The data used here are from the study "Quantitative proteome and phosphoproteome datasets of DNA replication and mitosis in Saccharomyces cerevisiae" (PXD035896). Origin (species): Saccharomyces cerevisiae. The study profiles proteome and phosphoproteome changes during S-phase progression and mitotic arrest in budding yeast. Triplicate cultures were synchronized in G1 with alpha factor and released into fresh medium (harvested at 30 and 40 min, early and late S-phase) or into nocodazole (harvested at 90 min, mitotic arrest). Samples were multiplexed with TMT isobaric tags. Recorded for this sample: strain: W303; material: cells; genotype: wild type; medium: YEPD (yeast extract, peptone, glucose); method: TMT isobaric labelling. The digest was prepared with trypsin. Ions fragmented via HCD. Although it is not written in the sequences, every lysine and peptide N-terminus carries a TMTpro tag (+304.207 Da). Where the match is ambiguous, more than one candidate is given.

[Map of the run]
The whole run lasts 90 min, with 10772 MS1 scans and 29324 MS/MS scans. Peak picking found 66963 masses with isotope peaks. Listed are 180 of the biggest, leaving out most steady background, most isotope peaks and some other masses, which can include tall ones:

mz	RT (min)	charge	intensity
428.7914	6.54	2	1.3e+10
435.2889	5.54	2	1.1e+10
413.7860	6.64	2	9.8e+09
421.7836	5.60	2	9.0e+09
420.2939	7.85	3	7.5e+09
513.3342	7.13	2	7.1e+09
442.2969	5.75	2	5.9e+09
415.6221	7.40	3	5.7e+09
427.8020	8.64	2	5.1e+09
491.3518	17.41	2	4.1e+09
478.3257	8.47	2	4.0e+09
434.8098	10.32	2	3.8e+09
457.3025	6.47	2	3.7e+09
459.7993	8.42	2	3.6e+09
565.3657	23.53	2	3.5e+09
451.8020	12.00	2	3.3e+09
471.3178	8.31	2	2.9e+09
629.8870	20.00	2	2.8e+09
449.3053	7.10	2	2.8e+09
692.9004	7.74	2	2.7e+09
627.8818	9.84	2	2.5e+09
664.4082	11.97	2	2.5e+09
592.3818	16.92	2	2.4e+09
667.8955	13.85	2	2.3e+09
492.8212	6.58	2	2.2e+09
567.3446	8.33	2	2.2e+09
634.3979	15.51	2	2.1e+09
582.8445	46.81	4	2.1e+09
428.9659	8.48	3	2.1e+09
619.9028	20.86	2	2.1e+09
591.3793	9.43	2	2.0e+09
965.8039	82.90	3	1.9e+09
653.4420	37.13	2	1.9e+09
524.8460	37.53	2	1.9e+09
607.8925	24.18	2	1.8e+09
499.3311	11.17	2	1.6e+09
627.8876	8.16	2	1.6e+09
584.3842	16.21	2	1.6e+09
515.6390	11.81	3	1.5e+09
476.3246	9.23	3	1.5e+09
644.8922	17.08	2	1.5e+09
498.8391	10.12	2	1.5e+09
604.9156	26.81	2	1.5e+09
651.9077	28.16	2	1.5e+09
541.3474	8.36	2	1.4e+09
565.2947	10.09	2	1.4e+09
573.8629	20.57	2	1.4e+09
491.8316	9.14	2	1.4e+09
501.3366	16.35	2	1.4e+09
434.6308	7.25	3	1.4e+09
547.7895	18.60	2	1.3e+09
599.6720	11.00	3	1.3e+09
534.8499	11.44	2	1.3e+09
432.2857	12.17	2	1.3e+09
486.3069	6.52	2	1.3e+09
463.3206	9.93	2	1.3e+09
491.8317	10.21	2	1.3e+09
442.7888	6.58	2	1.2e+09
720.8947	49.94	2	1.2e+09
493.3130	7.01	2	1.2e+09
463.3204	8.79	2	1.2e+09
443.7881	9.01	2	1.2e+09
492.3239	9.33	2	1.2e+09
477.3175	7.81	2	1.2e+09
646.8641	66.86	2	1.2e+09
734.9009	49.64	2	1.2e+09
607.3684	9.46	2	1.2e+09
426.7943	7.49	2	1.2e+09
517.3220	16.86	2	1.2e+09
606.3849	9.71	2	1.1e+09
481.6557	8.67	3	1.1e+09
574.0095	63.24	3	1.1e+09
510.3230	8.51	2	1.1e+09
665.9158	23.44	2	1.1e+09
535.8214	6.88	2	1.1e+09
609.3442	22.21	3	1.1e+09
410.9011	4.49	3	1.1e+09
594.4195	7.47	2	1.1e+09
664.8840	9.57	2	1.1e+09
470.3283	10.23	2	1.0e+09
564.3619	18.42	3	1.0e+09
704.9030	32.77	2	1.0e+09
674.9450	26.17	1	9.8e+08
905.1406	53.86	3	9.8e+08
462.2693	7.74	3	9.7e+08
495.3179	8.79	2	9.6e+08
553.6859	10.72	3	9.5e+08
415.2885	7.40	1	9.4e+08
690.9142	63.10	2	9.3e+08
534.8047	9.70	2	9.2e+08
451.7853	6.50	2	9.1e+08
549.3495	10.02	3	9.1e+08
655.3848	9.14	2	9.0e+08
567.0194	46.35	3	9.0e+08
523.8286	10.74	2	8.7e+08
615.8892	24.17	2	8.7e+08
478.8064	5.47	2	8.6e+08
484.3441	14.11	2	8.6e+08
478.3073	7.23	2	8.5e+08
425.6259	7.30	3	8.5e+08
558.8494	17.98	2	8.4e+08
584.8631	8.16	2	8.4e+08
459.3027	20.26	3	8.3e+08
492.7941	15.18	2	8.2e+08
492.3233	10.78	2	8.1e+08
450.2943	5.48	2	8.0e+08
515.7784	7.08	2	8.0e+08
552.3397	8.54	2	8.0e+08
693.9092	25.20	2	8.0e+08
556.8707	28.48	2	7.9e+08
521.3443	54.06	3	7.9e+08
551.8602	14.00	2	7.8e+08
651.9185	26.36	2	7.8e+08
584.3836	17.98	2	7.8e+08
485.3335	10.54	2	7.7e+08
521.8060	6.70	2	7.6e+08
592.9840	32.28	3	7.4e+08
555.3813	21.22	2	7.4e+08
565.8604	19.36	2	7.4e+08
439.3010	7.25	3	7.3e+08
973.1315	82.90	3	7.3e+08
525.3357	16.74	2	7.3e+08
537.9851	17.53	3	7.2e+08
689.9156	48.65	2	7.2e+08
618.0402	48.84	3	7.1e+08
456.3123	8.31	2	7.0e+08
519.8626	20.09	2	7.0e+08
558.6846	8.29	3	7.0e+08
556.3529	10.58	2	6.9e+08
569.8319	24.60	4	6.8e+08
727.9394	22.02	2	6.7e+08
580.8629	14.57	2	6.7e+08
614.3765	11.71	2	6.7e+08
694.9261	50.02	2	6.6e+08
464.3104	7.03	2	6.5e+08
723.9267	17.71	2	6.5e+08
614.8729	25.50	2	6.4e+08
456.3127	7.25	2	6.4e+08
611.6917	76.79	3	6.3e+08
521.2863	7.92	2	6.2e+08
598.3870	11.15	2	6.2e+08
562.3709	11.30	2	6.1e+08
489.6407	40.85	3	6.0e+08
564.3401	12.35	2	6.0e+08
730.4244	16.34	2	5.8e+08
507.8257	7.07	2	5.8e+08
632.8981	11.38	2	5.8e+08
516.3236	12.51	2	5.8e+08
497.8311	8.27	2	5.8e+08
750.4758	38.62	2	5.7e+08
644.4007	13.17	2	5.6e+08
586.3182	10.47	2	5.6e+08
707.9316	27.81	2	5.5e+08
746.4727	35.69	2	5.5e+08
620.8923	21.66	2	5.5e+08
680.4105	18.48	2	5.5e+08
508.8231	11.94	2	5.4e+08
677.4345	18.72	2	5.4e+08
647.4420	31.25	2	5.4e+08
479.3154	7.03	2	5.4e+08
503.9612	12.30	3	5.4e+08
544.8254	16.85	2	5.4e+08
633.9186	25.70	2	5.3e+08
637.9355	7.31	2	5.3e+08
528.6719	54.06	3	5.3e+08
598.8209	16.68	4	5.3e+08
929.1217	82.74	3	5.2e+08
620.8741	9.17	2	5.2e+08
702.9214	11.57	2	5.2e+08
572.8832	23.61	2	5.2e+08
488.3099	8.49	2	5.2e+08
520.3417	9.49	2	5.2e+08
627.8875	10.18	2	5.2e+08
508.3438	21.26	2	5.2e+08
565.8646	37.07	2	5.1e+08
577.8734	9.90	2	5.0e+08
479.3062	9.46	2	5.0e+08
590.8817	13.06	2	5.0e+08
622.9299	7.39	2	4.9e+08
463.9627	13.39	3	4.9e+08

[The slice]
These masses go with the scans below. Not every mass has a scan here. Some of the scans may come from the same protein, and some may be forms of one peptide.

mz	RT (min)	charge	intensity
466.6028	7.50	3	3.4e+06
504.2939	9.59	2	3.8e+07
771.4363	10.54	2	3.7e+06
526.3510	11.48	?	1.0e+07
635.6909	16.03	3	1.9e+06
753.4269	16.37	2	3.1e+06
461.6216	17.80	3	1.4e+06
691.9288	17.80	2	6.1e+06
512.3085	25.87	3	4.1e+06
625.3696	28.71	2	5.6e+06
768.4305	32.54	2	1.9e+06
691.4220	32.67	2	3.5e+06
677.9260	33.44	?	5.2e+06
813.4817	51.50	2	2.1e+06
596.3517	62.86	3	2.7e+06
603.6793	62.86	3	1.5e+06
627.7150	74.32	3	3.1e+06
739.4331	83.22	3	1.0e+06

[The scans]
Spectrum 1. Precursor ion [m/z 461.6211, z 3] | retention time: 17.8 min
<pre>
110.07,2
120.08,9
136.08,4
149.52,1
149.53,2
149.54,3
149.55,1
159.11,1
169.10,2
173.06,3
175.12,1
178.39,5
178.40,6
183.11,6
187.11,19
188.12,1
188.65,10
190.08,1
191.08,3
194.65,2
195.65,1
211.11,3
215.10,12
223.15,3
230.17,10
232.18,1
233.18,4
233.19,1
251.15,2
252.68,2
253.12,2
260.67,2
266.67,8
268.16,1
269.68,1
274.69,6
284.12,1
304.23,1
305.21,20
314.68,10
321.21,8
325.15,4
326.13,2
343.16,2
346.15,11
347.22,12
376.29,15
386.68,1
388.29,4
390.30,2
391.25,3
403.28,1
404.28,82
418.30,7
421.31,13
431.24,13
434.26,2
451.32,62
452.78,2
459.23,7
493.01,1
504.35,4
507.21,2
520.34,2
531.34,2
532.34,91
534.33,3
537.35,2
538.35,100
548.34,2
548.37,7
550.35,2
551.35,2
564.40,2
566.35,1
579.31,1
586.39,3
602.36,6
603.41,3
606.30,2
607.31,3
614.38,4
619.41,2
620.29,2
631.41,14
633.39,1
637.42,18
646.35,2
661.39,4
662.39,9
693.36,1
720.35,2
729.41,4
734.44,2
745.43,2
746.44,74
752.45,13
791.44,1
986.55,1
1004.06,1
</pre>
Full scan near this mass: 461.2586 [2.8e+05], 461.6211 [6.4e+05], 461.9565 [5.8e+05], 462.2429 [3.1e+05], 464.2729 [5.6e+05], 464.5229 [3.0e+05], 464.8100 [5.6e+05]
Peak assignments: 451.32 [y1 +K], 538.35 [y2 +S], 269.68 [y2++], 637.42 [y3 +V], 752.45 [y4 +D], 404.28 [b1 +V], 532.34 [b2 +Q], 631.41 [b3 +V], 746.44 [b4 +D], 520.34 [y2-H2O], 260.67 [y2-H2O++], 619.41 [y3-H2O], 734.44 [y4-H2O], 614.38 [b3-NH3], 729.41 [b4-NH3], 376.29 [a1], 504.35 [a2], 603.41 [a3], 159.11 [int(VS-CO)], 169.10 [int(VS-H2O)], 187.11 [int(VS)], 215.10 [int(VD)], 343.16 [int(QVD)], 305.21 [tag ion]
Suggested sequence: VQVDVSK
Conf.: high
Runners-up: none
Protein: Altered inheritance of mitochondria protein 21 (AIM21, P40563)

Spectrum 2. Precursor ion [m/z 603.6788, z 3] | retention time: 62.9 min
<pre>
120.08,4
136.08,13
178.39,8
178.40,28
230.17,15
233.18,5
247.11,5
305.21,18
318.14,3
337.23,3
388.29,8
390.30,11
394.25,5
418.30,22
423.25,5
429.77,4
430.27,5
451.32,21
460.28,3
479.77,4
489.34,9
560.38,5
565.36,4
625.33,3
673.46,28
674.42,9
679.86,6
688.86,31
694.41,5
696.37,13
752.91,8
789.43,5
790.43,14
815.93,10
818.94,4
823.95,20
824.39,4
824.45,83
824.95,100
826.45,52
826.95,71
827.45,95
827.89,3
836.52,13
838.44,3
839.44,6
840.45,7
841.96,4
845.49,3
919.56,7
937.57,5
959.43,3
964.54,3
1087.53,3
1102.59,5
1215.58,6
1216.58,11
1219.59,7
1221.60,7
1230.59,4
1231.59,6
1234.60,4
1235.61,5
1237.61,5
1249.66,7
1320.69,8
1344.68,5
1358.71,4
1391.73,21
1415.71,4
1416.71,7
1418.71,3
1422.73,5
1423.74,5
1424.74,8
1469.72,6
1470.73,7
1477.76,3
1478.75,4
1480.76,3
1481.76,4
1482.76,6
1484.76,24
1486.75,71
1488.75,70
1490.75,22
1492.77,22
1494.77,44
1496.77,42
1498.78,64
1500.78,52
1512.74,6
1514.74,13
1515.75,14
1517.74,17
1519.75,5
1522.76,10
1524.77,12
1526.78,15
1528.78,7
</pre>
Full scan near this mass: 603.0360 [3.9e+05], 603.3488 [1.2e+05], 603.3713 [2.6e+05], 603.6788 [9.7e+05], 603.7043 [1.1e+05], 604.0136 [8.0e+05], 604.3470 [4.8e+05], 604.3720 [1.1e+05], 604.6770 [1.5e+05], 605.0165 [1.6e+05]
Peak assignments: none made
Suggested sequence: no confident match

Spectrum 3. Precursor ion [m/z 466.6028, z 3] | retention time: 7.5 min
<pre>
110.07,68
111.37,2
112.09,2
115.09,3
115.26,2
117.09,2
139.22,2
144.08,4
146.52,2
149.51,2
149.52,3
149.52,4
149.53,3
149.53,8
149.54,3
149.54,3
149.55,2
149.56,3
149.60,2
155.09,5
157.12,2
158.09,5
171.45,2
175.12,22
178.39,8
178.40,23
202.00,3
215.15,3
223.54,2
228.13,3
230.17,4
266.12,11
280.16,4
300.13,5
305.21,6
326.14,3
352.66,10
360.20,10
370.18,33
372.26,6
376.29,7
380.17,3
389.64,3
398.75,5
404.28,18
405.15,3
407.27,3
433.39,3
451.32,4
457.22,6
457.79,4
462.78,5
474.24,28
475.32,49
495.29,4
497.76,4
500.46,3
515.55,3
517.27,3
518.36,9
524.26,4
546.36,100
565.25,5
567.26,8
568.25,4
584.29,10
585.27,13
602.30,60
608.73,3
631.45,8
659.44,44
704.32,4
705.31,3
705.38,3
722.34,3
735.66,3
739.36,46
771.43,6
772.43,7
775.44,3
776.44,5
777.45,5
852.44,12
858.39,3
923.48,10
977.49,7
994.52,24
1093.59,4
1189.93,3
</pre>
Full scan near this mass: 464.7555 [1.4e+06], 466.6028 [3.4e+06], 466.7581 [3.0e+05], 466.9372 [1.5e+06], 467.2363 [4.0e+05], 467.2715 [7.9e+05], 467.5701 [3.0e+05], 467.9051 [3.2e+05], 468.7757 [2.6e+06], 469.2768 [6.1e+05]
Peak assignments: 175.12 [y1 +R], 360.20 [y3 +GQ], 474.24 [y4 +N], 602.30 [y5 +Q], 739.36 [y6 +H], 370.18 [y6++], 852.44 [y7 +I], 923.48 [y8 +A], 994.52 [y9 +A], 497.76 [y9++], 404.28 [b1 +V], 475.32 [b2 +A], 546.36 [b3 +A], 659.44 [b4 +I], 398.75 [b5++ +H], 462.78 [b6++ +Q], 158.09 [y1-NH3], 457.22 [y4-NH3], 585.27 [y5-NH3], 722.34 [y6-NH3], 977.49 [y9-NH3], 376.29 [a1], 518.36 [a3], 631.45 [a4], 266.12 [int(HQ)], 300.13 [int(QNG)], 380.17 [int(HQN)], 110.07 [immonium H], 112.09 [immonium R-NH3], 305.21 [tag ion]
Suggested sequence: VAAIHQNGQR
Conf.: very high
Runners-up: none
Protein: Altered inheritance of mitochondria protein 21 (AIM21, P40563)

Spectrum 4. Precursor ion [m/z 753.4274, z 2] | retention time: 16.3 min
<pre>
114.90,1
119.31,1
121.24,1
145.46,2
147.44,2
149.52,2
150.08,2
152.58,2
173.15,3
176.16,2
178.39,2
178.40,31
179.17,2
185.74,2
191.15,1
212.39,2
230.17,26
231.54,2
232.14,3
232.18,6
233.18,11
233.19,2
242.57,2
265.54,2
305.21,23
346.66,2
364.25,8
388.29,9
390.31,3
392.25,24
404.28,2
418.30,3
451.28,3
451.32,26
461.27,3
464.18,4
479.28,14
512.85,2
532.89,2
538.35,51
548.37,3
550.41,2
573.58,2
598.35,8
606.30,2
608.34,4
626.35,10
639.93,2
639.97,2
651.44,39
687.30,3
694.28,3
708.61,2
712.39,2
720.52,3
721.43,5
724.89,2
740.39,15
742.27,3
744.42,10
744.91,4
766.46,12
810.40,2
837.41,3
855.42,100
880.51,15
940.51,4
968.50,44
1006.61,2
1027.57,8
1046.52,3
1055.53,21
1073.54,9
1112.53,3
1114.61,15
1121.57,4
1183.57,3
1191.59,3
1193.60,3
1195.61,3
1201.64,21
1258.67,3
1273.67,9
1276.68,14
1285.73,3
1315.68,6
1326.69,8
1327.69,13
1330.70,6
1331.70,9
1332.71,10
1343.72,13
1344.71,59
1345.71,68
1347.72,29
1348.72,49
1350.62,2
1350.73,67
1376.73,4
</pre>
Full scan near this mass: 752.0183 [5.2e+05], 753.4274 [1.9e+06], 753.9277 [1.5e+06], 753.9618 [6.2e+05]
Peak assignments: 451.32 [y1 +K], 538.35 [y2 +S], 651.44 [y3 +I], 766.46 [y4 +D], 880.51 [y5 +N], 1027.57 [y6 +F], 1114.61 [y7 +S], 392.25 [b1 +S], 479.28 [b2 +S], 626.35 [b3 +F], 740.39 [b4 +N], 855.42 [b5 +D], 968.50 [b6 +I], 1055.53 [b7 +S], 461.27 [b2-H2O], 608.34 [b3-H2O], 837.41 [b5-H2O], 364.25 [a1], 451.28 [a2], 598.35 [a3], 712.39 [a4], 940.51 [a6], 744.42 [precursor-H2O++], 744.91 [precursor-NH3++], 464.18 [int(SFND)], 305.21 [tag ion]
Suggested sequence: SSFNDISK
Conf.: very high
Runners-up: none
Protein: Eukaryotic translation initiation factor 3 subunit C (NIP1, P32497)

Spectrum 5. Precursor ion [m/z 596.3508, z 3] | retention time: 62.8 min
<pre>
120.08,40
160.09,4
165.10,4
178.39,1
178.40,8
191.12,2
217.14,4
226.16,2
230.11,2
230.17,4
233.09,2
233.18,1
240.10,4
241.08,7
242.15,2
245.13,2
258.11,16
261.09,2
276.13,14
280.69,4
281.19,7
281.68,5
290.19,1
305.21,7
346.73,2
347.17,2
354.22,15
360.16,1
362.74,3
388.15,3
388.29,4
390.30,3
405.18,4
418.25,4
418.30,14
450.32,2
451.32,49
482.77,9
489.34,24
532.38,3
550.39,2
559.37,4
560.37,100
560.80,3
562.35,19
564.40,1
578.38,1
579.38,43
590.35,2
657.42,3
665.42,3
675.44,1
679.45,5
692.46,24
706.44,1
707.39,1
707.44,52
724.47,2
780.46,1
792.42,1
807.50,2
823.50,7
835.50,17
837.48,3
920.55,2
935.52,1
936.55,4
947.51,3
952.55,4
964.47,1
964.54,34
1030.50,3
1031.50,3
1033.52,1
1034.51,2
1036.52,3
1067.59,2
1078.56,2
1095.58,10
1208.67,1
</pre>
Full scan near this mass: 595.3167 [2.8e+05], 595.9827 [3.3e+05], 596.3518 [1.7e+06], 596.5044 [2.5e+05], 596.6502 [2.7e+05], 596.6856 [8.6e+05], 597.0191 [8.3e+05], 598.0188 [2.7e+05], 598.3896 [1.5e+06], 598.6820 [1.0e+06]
Peak assignments: 451.32 [y1 +K], 226.16 [y1++], 579.38 [y2 +Q], 290.19 [y2++], 692.46 [y3 +L], 346.73 [y3++], 823.50 [y4 +M], 952.55 [y5 +E], 418.30 [b1 +I], 489.34 [b2 +A], 560.37 [b3 +A], 707.44 [b4 +F], 835.50 [b5 +Q], 964.54 [b6 +E], 1095.58 [b7 +M], 1208.67 [b8 +L], 562.35 [y2-NH3], 281.68 [y2-NH3++], 675.44 [y3-NH3], 935.52 [y5-NH3], 947.51 [b6-NH3], 1078.56 [b7-NH3], 390.30 [a1], 532.38 [a3], 679.45 [a4], 807.50 [a5], 936.55 [a6], 1067.59 [a7], 590.35 [precursor-H2O+++], 217.14 [int(ML-CO)], 230.11 [int(QE-CO)], 233.09 [int(EM-CO)], 240.10 [int(QE-H2O)], 242.15 [int(LQ)], 245.13 [int(ML)], 258.11 [int(QE)], 261.09 [int(EM)], 276.13 [int(FQ)], 347.17 [int(AFQ)], 405.18 [int(FQE)], 120.08 [immonium F], 305.21 [tag ion]
Suggested sequence: IAAFQEMLQK
Conf.: very high
Runners-up: none
Protein: Altered inheritance of mitochondria protein 21 (AIM21, P40563)

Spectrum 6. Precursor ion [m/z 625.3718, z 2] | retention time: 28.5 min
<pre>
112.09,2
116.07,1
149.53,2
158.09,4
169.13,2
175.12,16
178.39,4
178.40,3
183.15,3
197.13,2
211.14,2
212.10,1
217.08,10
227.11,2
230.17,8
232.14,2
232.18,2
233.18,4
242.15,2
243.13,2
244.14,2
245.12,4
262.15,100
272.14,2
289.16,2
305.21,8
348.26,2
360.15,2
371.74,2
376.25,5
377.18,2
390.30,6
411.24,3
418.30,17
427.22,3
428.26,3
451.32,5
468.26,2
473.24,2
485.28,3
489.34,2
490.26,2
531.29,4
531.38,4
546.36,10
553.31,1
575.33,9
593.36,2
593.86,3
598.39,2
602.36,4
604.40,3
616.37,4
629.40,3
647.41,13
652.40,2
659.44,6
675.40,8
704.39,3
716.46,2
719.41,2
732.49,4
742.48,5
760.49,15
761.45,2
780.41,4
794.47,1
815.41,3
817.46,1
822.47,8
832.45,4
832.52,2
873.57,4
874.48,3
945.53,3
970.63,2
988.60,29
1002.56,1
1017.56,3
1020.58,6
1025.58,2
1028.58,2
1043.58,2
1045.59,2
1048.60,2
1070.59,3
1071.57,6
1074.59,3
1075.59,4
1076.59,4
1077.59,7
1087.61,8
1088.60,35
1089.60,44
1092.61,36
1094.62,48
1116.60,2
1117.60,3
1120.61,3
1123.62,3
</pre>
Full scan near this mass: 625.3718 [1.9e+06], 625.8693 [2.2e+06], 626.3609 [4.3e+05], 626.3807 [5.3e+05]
Peak assignments: 175.12 [y1 +R], 262.15 [y2 +S], 377.18 [y3 +D], 490.26 [y4 +I], 704.39 [y6 +TI], 832.45 [y7 +Q], 418.30 [b1 +L], 546.36 [b2 +Q], 647.41 [b3 +T], 760.49 [b4 +I], 873.57 [b5 +I], 988.60 [b6 +D], 158.09 [y1-NH3], 244.14 [y2-H2O], 245.12 [y2-NH3], 360.15 [y3-NH3], 473.24 [y4-NH3], 629.40 [b3-H2O], 742.48 [b4-H2O], 390.30 [a1], 732.49 [a4], 616.37 [precursor-H2O++], 112.09 [immonium R-NH3], 305.21 [tag ion]
Suggested sequence: LQTIIDSR
Conf.: high
Runners-up: none
Protein: Eukaryotic translation initiation factor 3 subunit C (NIP1, P32497)

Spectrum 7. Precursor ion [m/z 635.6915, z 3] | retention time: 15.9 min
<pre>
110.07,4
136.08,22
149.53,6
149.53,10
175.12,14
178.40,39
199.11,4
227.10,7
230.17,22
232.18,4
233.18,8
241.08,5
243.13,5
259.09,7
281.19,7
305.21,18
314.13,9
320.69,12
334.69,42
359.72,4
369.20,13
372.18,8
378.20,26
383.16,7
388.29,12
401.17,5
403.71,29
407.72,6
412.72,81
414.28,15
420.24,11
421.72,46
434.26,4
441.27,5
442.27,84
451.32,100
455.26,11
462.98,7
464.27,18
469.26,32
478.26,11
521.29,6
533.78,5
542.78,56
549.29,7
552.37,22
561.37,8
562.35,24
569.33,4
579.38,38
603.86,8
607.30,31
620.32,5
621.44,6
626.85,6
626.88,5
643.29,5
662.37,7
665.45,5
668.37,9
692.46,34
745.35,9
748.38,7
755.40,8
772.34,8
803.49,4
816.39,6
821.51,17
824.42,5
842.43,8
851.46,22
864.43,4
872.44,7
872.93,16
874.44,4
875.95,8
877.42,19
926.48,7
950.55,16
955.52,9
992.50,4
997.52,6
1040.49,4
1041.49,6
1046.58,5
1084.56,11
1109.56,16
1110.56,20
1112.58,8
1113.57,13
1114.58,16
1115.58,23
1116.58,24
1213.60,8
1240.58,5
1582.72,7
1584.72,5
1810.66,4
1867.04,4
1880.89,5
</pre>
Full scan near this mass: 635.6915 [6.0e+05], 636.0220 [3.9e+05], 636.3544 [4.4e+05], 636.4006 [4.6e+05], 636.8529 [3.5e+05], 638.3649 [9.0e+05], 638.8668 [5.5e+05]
Peak assignments: 451.32 [y1 +K], 579.38 [y2 +Q], 692.46 [y3 +L], 821.51 [y4 +E], 950.55 [y5 +E], 442.27 [b1 +H], 668.37 [b3 +PE], 334.69 [b3++], 755.40 [b4 +S], 378.20 [b4++], 842.43 [b5 +S], 421.72 [b5++], 955.52 [b6 +L], 478.26 [b6++], 1084.56 [b7 +E], 542.78 [b7++], 1213.60 [b8 +E], 607.30 [b8++], 561.37 [y2-H2O], 562.35 [y2-NH3], 803.49 [y4-H2O], 369.20 [b4-H2O++], 824.42 [b5-H2O], 412.72 [b5-H2O++], 469.26 [b6-H2O++], 533.78 [b7-H2O++], 414.28 [a1], 199.11 [int(PE-CO)], 227.10 [int(PE)], 241.08 [int(EE-H2O)], 243.13 [int(LE)], 259.09 [int(EE)], 314.13 [int(PES)], 372.18 [int(LEE)], 401.17 [int(PESS)], 643.29 [int(PESSLE)], 110.07 [immonium H], 305.21 [tag ion]
Suggested sequence: HPESSLEELQK
Conf.: very high
Runners-up: none
Protein: Altered inheritance of mitochondria protein 21 (AIM21, P40563)

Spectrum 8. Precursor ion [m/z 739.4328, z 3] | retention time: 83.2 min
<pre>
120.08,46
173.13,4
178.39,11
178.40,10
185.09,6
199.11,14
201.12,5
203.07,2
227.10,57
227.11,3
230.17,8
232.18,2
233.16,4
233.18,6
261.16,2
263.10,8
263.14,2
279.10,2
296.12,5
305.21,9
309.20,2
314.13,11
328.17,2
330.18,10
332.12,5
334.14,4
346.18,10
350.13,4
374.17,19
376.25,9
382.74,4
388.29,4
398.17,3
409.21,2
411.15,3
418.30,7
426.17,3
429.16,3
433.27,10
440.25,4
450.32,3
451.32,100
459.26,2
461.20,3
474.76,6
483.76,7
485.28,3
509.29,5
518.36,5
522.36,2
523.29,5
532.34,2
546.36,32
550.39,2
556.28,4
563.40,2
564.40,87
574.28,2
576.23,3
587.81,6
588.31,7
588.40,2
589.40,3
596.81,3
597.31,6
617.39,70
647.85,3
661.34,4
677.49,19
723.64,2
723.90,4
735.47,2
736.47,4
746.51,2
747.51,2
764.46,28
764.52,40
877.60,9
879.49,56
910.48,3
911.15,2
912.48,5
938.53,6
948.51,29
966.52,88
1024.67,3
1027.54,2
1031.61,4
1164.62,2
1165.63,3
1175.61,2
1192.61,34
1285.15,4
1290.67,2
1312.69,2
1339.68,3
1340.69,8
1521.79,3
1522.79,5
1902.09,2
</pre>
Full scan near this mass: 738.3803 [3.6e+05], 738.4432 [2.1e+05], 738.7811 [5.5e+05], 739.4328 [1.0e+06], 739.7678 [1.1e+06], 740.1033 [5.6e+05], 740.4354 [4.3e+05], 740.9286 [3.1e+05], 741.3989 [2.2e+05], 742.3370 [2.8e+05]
Peak assignments: 451.32 [y1 +K], 564.40 [y2 +L], 677.49 [y3 +L], 764.52 [y4 +S], 877.60 [y5 +L], 1024.67 [y6 +F], 376.25 [b1 +A], 433.27 [b2 +G], 546.36 [b3 +L], 617.39 [b4 +A], 764.46 [b5 +F], 879.49 [b6 +D], 966.52 [b7 +S], 1192.61 [b9 +PE], 1339.68 [b10 +F], 746.51 [y4-H2O], 948.51 [b7-H2O], 1521.79 [b12-H2O], 518.36 [a3], 589.40 [a4], 736.47 [a5], 938.53 [a7], 1164.62 [a9], 173.13 [int(LS-CO)], 185.09 [int(SP)], 199.11 [int(PE-CO)], 201.12 [int(LS)], 203.07 [int(DS)], 227.10 [int(PE)], 233.16 [int(FL-CO)], 261.16 [int(FL)], 263.10 [int(FD)], 296.12 [int(SPE-H2O)], 314.13 [int(SPE)], 332.12 [int(FDS-H2O)], 334.14 [int(AFD)], 350.13 [int(FDS)], 374.17 [int(PEF)], 429.16 [int(DSPE)], 461.20 [int(SPEF)], 574.28 [int(PEFLS)], 120.08 [immonium F], 305.21 [tag ion], 1522.79 [b12-H2O iso1]
Suggested sequence: AGLAFDSPEFLSLLK
Conf.: very high
Runners-up: none
Protein: D-serine dehydratase (DSD1, P53095)

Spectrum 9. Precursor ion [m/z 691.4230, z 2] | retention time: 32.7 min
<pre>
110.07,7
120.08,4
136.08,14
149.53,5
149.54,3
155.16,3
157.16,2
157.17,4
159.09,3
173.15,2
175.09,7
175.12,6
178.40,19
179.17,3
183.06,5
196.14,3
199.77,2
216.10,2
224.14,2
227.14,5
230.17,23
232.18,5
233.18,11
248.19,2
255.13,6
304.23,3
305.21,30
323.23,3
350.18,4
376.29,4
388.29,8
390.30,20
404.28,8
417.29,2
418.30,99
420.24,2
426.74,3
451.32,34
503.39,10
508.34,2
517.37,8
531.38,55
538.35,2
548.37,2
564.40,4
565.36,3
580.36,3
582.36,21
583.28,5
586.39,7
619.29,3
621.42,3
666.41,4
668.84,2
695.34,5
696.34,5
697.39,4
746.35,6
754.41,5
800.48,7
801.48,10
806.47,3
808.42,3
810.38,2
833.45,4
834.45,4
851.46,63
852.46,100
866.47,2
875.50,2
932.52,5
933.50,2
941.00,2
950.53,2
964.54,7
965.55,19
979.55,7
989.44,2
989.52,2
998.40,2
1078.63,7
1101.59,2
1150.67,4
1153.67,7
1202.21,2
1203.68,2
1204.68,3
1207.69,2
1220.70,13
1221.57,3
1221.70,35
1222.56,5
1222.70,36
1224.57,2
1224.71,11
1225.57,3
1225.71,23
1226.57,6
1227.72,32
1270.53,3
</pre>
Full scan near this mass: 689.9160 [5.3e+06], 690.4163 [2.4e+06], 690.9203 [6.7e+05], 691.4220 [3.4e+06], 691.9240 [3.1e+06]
Peak assignments: 451.32 [y1 +K], 582.36 [y2 +M], 697.39 [y3 +D], 754.41 [y4 +G], 851.46 [y5 +P], 964.54 [y6 +I], 418.30 [b1 +L], 531.38 [b2 +I], 800.48 [b5 +PGD], 833.45 [y5-H2O], 390.30 [a1], 503.39 [a2], 305.21 [tag ion], 834.45 [y5-H2O iso1]
Suggested sequence: LIPGDMK
Conf.: very high
Runners-up: none
Protein: Altered inheritance of mitochondria protein 21 (AIM21, P40563)

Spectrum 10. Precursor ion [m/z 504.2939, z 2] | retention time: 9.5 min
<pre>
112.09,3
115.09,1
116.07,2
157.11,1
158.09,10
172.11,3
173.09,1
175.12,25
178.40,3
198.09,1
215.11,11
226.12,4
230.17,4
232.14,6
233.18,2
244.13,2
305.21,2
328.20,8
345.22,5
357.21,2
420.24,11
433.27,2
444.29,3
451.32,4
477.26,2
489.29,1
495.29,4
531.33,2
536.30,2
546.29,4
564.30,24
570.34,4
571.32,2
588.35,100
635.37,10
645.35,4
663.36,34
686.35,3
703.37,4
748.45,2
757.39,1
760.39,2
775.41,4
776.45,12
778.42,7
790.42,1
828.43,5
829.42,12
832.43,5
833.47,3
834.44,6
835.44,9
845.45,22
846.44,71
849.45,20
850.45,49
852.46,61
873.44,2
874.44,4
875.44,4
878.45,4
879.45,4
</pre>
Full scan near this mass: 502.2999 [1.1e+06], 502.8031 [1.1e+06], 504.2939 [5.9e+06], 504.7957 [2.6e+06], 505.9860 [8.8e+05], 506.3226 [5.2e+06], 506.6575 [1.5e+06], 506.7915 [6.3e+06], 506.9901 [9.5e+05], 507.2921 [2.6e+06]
Peak assignments: 175.12 [y1 +R], 232.14 [y2 +G], 345.22 [y3 +L], 444.29 [y4 +V], 531.33 [y5 +S], 588.35 [y6 +G], 420.24 [b1 +D], 477.26 [b2 +G], 564.30 [b3 +S], 663.36 [b4 +V], 776.45 [b5 +L], 833.47 [b6 +G], 157.11 [y1-H2O], 158.09 [y1-NH3], 215.11 [y2-NH3], 328.20 [y3-NH3], 570.34 [y6-H2O], 571.32 [y6-NH3], 546.29 [b3-H2O], 645.35 [b4-H2O], 536.30 [a3], 635.37 [a4], 748.45 [a5], 495.29 [precursor-H2O++], 226.12 [int(GSV-H2O)], 244.13 [int(GSV)], 357.21 [int(GSVL)], 112.09 [immonium R-NH3], 305.21 [tag ion]
Suggested sequence: DGSVLGR
Conf.: very high
Runners-up: none
Protein: Cytosine deaminase (FCY1, Q12178)

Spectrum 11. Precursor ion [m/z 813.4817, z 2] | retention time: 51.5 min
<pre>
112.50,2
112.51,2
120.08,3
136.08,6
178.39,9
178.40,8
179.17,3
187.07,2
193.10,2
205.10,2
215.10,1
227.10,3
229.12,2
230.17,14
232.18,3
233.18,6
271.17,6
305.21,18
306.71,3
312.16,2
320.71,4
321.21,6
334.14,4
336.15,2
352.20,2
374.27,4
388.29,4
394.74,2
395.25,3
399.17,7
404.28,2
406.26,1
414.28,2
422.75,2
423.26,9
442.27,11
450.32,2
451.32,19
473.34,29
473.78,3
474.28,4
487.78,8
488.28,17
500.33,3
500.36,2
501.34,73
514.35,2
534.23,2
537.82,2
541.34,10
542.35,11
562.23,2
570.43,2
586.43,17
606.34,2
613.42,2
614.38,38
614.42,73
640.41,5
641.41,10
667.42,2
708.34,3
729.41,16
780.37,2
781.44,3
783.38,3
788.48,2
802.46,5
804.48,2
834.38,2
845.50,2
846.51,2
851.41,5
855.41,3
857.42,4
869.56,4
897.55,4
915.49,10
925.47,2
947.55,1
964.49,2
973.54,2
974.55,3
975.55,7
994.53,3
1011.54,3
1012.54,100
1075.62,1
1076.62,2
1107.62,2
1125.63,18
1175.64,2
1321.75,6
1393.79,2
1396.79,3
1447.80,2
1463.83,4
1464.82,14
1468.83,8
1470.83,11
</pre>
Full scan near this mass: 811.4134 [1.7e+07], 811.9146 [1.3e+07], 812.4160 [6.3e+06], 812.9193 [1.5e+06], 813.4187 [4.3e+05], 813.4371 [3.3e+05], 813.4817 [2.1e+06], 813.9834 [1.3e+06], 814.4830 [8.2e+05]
Peak assignments: 451.32 [y1 +K], 614.38 [y2 +Y], 729.41 [y3 +D], 915.49 [y4 +W], 1012.54 [y5 +P], 1125.63 [y6 +L], 501.34 [b2 +PV], 614.42 [b3 +L], 897.55 [b5 +PW], 1175.64 [b7 +DY], 994.53 [y5-H2O], 1107.62 [y6-H2O], 374.27 [a1], 473.34 [a2], 586.43 [a3], 869.56 [a5], 804.48 [precursor-H2O++], 399.17 [int(PWD)], 562.23 [int(PWDY)], 136.08 [immonium Y], 305.21 [tag ion]
Suggested sequence: PVLPWDYK
Conf.: very high
Runners-up: none
Protein: Ino eighty subunit 4 (IES4, Q08561)

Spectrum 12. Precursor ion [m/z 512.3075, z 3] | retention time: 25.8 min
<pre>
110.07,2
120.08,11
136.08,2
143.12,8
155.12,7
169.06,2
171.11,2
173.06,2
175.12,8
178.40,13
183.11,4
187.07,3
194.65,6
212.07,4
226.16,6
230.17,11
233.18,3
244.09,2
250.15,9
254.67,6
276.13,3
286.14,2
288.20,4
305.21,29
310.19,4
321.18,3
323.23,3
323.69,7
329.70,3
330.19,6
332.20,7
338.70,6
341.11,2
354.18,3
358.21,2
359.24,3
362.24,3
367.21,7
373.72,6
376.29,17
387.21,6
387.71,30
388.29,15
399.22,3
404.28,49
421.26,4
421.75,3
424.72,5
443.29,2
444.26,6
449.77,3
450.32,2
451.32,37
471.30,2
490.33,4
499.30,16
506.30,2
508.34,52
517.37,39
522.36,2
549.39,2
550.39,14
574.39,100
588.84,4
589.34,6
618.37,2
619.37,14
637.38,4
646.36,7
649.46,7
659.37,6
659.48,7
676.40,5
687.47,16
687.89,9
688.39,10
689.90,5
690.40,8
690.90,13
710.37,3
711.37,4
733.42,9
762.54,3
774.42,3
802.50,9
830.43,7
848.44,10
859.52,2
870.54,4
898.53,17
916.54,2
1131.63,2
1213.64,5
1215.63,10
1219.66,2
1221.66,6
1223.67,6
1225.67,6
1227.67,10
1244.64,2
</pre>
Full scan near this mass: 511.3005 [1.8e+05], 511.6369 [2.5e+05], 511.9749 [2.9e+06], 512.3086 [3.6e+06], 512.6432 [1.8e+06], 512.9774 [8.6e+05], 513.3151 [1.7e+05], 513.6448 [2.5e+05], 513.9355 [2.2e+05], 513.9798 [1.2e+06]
Peak assignments: 451.32 [y1 +K], 226.16 [y1++], 508.34 [y2 +G], 254.67 [y2++], 619.37 [y3 +E[Dehydrated]], 310.19 [y3++], 676.40 [y4 +G], 338.70 [y4++], 733.42 [y5 +G], 367.21 [y5++], 848.44 [y6 +D], 424.72 [y6++], 321.18 [y7+++ +I], 1131.63 [y9 +LG], 404.28 [b1 +V], 517.37 [b2 +L], 574.39 [b3 +G], 687.47 [b4 +I], 802.50 [b5 +D], 859.52 [b6 +G], 916.54 [b7 +G], 490.33 [y2-H2O], 659.37 [y4-NH3], 329.70 [y4-H2O++], 330.19 [y4-NH3++], 358.21 [y5-H2O++], 830.43 [y6-H2O], 898.53 [b7-H2O], 376.29 [a1], 659.48 [a4], 506.30 [precursor-H2O+++], 143.12 [int(LG-CO)], 169.06 [int(GE[Dehydrated])], 171.11 [int(LG)], 173.06 [int(DG)], 286.14 [int(GID)], 341.11 [int(DGGE[Dehydrated])], 399.22 [int(LGID)], 305.21 [tag ion]
Suggested sequence: VLGIDGGE[Dehydrated]GK
Conf.: low
Runners-up: none
Protein: Alcohol dehydrogenase 1 (ADH1, P00330), if the peptide is right

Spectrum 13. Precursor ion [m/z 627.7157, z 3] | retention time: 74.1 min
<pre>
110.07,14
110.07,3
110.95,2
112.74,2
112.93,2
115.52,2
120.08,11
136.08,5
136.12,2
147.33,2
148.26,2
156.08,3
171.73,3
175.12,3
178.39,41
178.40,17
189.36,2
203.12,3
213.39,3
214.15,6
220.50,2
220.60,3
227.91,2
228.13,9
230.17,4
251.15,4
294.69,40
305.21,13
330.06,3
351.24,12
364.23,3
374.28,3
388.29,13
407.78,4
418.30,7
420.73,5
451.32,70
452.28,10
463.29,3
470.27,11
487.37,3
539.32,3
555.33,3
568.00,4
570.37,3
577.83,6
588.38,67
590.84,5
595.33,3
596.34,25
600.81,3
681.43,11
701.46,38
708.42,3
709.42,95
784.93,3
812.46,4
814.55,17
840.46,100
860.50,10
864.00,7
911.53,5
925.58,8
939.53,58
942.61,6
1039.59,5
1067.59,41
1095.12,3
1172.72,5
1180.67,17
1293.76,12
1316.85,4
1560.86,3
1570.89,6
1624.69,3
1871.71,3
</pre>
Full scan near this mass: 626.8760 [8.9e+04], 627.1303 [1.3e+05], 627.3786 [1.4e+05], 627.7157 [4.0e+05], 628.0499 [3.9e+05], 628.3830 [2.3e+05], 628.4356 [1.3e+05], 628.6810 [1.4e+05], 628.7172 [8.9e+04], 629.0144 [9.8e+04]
Peak assignments: 451.32 [y1 +K], 588.38 [y2 +H], 294.69 [y2++], 701.46 [y3 +L], 351.24 [y3++], 814.55 [y4 +L], 407.78 [y4++], 942.61 [y5 +Q], 1172.72 [y7 +MV], 452.28 [b1 +F], 539.32 [b2 +S], 596.34 [b3 +G], 709.42 [b4 +L], 840.46 [b5 +M], 939.53 [b6 +V], 1067.59 [b7 +Q], 1180.67 [b8 +L], 1293.76 [b9 +L], 570.37 [y2-H2O], 925.58 [y5-NH3], 463.29 [y5-NH3++], 681.43 [a4], 812.46 [a5], 911.53 [a6], 1039.59 [a7], 228.13 [int(VQ)], 251.15 [int(LH)], 364.23 [int(LLH)], 110.07 [immonium H], 120.08 [immonium F], 305.21 [tag ion]
Suggested sequence: FSGLMVQLLHK
Conf.: very high
Runners-up: none
Protein: Ribosomal RNA small subunit methyltransferase NEP1 (EMG1, Q06287)

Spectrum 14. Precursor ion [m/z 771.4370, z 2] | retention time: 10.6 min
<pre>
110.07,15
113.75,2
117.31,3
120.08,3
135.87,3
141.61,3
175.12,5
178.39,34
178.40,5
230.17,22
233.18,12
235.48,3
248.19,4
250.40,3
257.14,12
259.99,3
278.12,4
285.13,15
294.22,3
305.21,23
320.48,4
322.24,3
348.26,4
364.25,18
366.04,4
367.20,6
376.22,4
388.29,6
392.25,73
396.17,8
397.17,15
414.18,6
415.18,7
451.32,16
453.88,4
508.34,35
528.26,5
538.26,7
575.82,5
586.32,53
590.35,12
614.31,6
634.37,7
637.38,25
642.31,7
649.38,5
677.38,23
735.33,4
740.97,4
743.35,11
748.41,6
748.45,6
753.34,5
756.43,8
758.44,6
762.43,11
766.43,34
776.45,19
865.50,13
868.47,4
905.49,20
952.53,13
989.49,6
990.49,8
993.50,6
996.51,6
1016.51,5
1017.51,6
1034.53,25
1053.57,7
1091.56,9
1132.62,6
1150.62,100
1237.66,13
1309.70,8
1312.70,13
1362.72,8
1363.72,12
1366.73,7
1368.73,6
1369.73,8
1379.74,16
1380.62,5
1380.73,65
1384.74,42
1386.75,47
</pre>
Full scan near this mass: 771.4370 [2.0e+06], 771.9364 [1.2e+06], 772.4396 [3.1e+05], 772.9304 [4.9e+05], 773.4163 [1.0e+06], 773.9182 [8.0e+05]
Peak assignments: 451.32 [y1 +K], 508.34 [y2 +G], 637.38 [y3 +E], 766.43 [y4 +E], 865.50 [y5 +V], 952.53 [y6 +S], 1053.57 [y7 +T], 1150.62 [y8 +P], 575.82 [y8++], 392.25 [b1 +S], 590.35 [b3 +PT], 677.38 [b4 +S], 776.45 [b5 +V], 905.49 [b6 +E], 1034.53 [b7 +E], 1091.56 [b8 +G], 748.41 [y4-H2O], 1132.62 [y8-H2O], 758.44 [b5-H2O], 364.25 [a1], 649.38 [a4], 748.45 [a5], 762.43 [precursor-H2O++], 415.18 [int(VEEG)], 305.21 [tag ion]
Suggested sequence: SPTSVEEGK
Conf.: very high
Runners-up: none
Protein: Altered inheritance of mitochondria protein 21 (AIM21, P40563)

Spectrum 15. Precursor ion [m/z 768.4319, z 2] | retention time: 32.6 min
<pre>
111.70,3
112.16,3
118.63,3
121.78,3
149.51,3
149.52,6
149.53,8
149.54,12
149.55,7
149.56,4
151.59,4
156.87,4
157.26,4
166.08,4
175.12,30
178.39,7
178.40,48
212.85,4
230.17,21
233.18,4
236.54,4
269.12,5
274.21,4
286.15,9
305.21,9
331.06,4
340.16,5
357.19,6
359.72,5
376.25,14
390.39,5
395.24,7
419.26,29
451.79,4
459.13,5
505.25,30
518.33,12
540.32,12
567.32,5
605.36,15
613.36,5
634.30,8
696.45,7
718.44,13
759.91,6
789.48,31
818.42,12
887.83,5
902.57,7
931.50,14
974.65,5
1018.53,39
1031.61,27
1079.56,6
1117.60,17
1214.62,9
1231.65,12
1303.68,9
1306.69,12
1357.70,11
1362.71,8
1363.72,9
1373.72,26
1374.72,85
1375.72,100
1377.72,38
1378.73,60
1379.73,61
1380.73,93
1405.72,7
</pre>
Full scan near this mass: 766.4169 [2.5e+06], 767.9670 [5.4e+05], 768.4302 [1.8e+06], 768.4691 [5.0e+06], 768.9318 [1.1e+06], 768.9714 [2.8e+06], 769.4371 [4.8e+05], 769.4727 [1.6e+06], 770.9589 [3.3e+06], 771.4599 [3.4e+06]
Peak assignments: 175.12 [y1 +R], 505.25 [y4 +MAQ], 634.30 [y5 +E], 818.42 [y7 +AI], 931.50 [y8 +L], 1018.53 [y9 +S], 1117.60 [y10 +V], 419.26 [b1 +N], 518.33 [b2 +V], 605.36 [b3 +S], 718.44 [b4 +L], 789.48 [b5 +A], 902.57 [b6 +I], 1031.61 [b7 +E], 286.15 [y2-NH3], 357.19 [y3-NH3], 759.91 [precursor-NH3++], 305.21 [tag ion]
Suggested sequence: NVSLAIEMAQR
Conf.: very high
Runners-up: none
Protein: Translocation protein SEC72 (SEC72, P39742)

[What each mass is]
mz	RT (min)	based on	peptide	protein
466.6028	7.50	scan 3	VAAIHQNGQR	AIM21
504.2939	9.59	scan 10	DGSVLGR	FCY1
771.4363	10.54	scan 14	SPTSVEEGK	AIM21
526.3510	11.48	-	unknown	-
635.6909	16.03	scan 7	HPESSLEELQK	AIM21
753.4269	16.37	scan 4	SSFNDISK	NIP1
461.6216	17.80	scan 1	VQVDVSK	AIM21
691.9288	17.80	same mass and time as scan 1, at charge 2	VQVDVSK	AIM21
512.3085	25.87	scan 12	VLGIDGGE[Dehydrated]GK (only a guess)	ADH1, if the peptide is right
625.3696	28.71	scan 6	LQTIIDSR	NIP1
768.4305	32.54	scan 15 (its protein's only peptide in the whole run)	NVSLAIEMAQR	SEC72 (rests on one peptide)
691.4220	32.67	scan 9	LIPGDMK	AIM21
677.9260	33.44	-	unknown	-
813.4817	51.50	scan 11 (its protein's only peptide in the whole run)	PVLPWDYK	IES4 (rests on one peptide)
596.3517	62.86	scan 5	IAAFQEMLQK	AIM21
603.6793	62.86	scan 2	unknown	-
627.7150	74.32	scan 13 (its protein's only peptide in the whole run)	FSGLMVQLLHK	EMG1 (rests on one peptide)
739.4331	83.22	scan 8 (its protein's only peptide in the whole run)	AGLAFDSPEFLSLLK	DSD1 (rests on one peptide)

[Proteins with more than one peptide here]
- Scans 1, 3, 5, 7, 9 and 14: 6 peptides of Altered inheritance of mitochondria protein 21 (AIM21, P40563). These scans cover residues 119-137, 212-225, 253-263 and 400-409 of its 679 residues.
- Scans 4 and 6: 2 peptides of Eukaryotic translation initiation factor 3 subunit C (NIP1, P32497). These scans cover residues 258-265 and 320-327 of its 812 residues.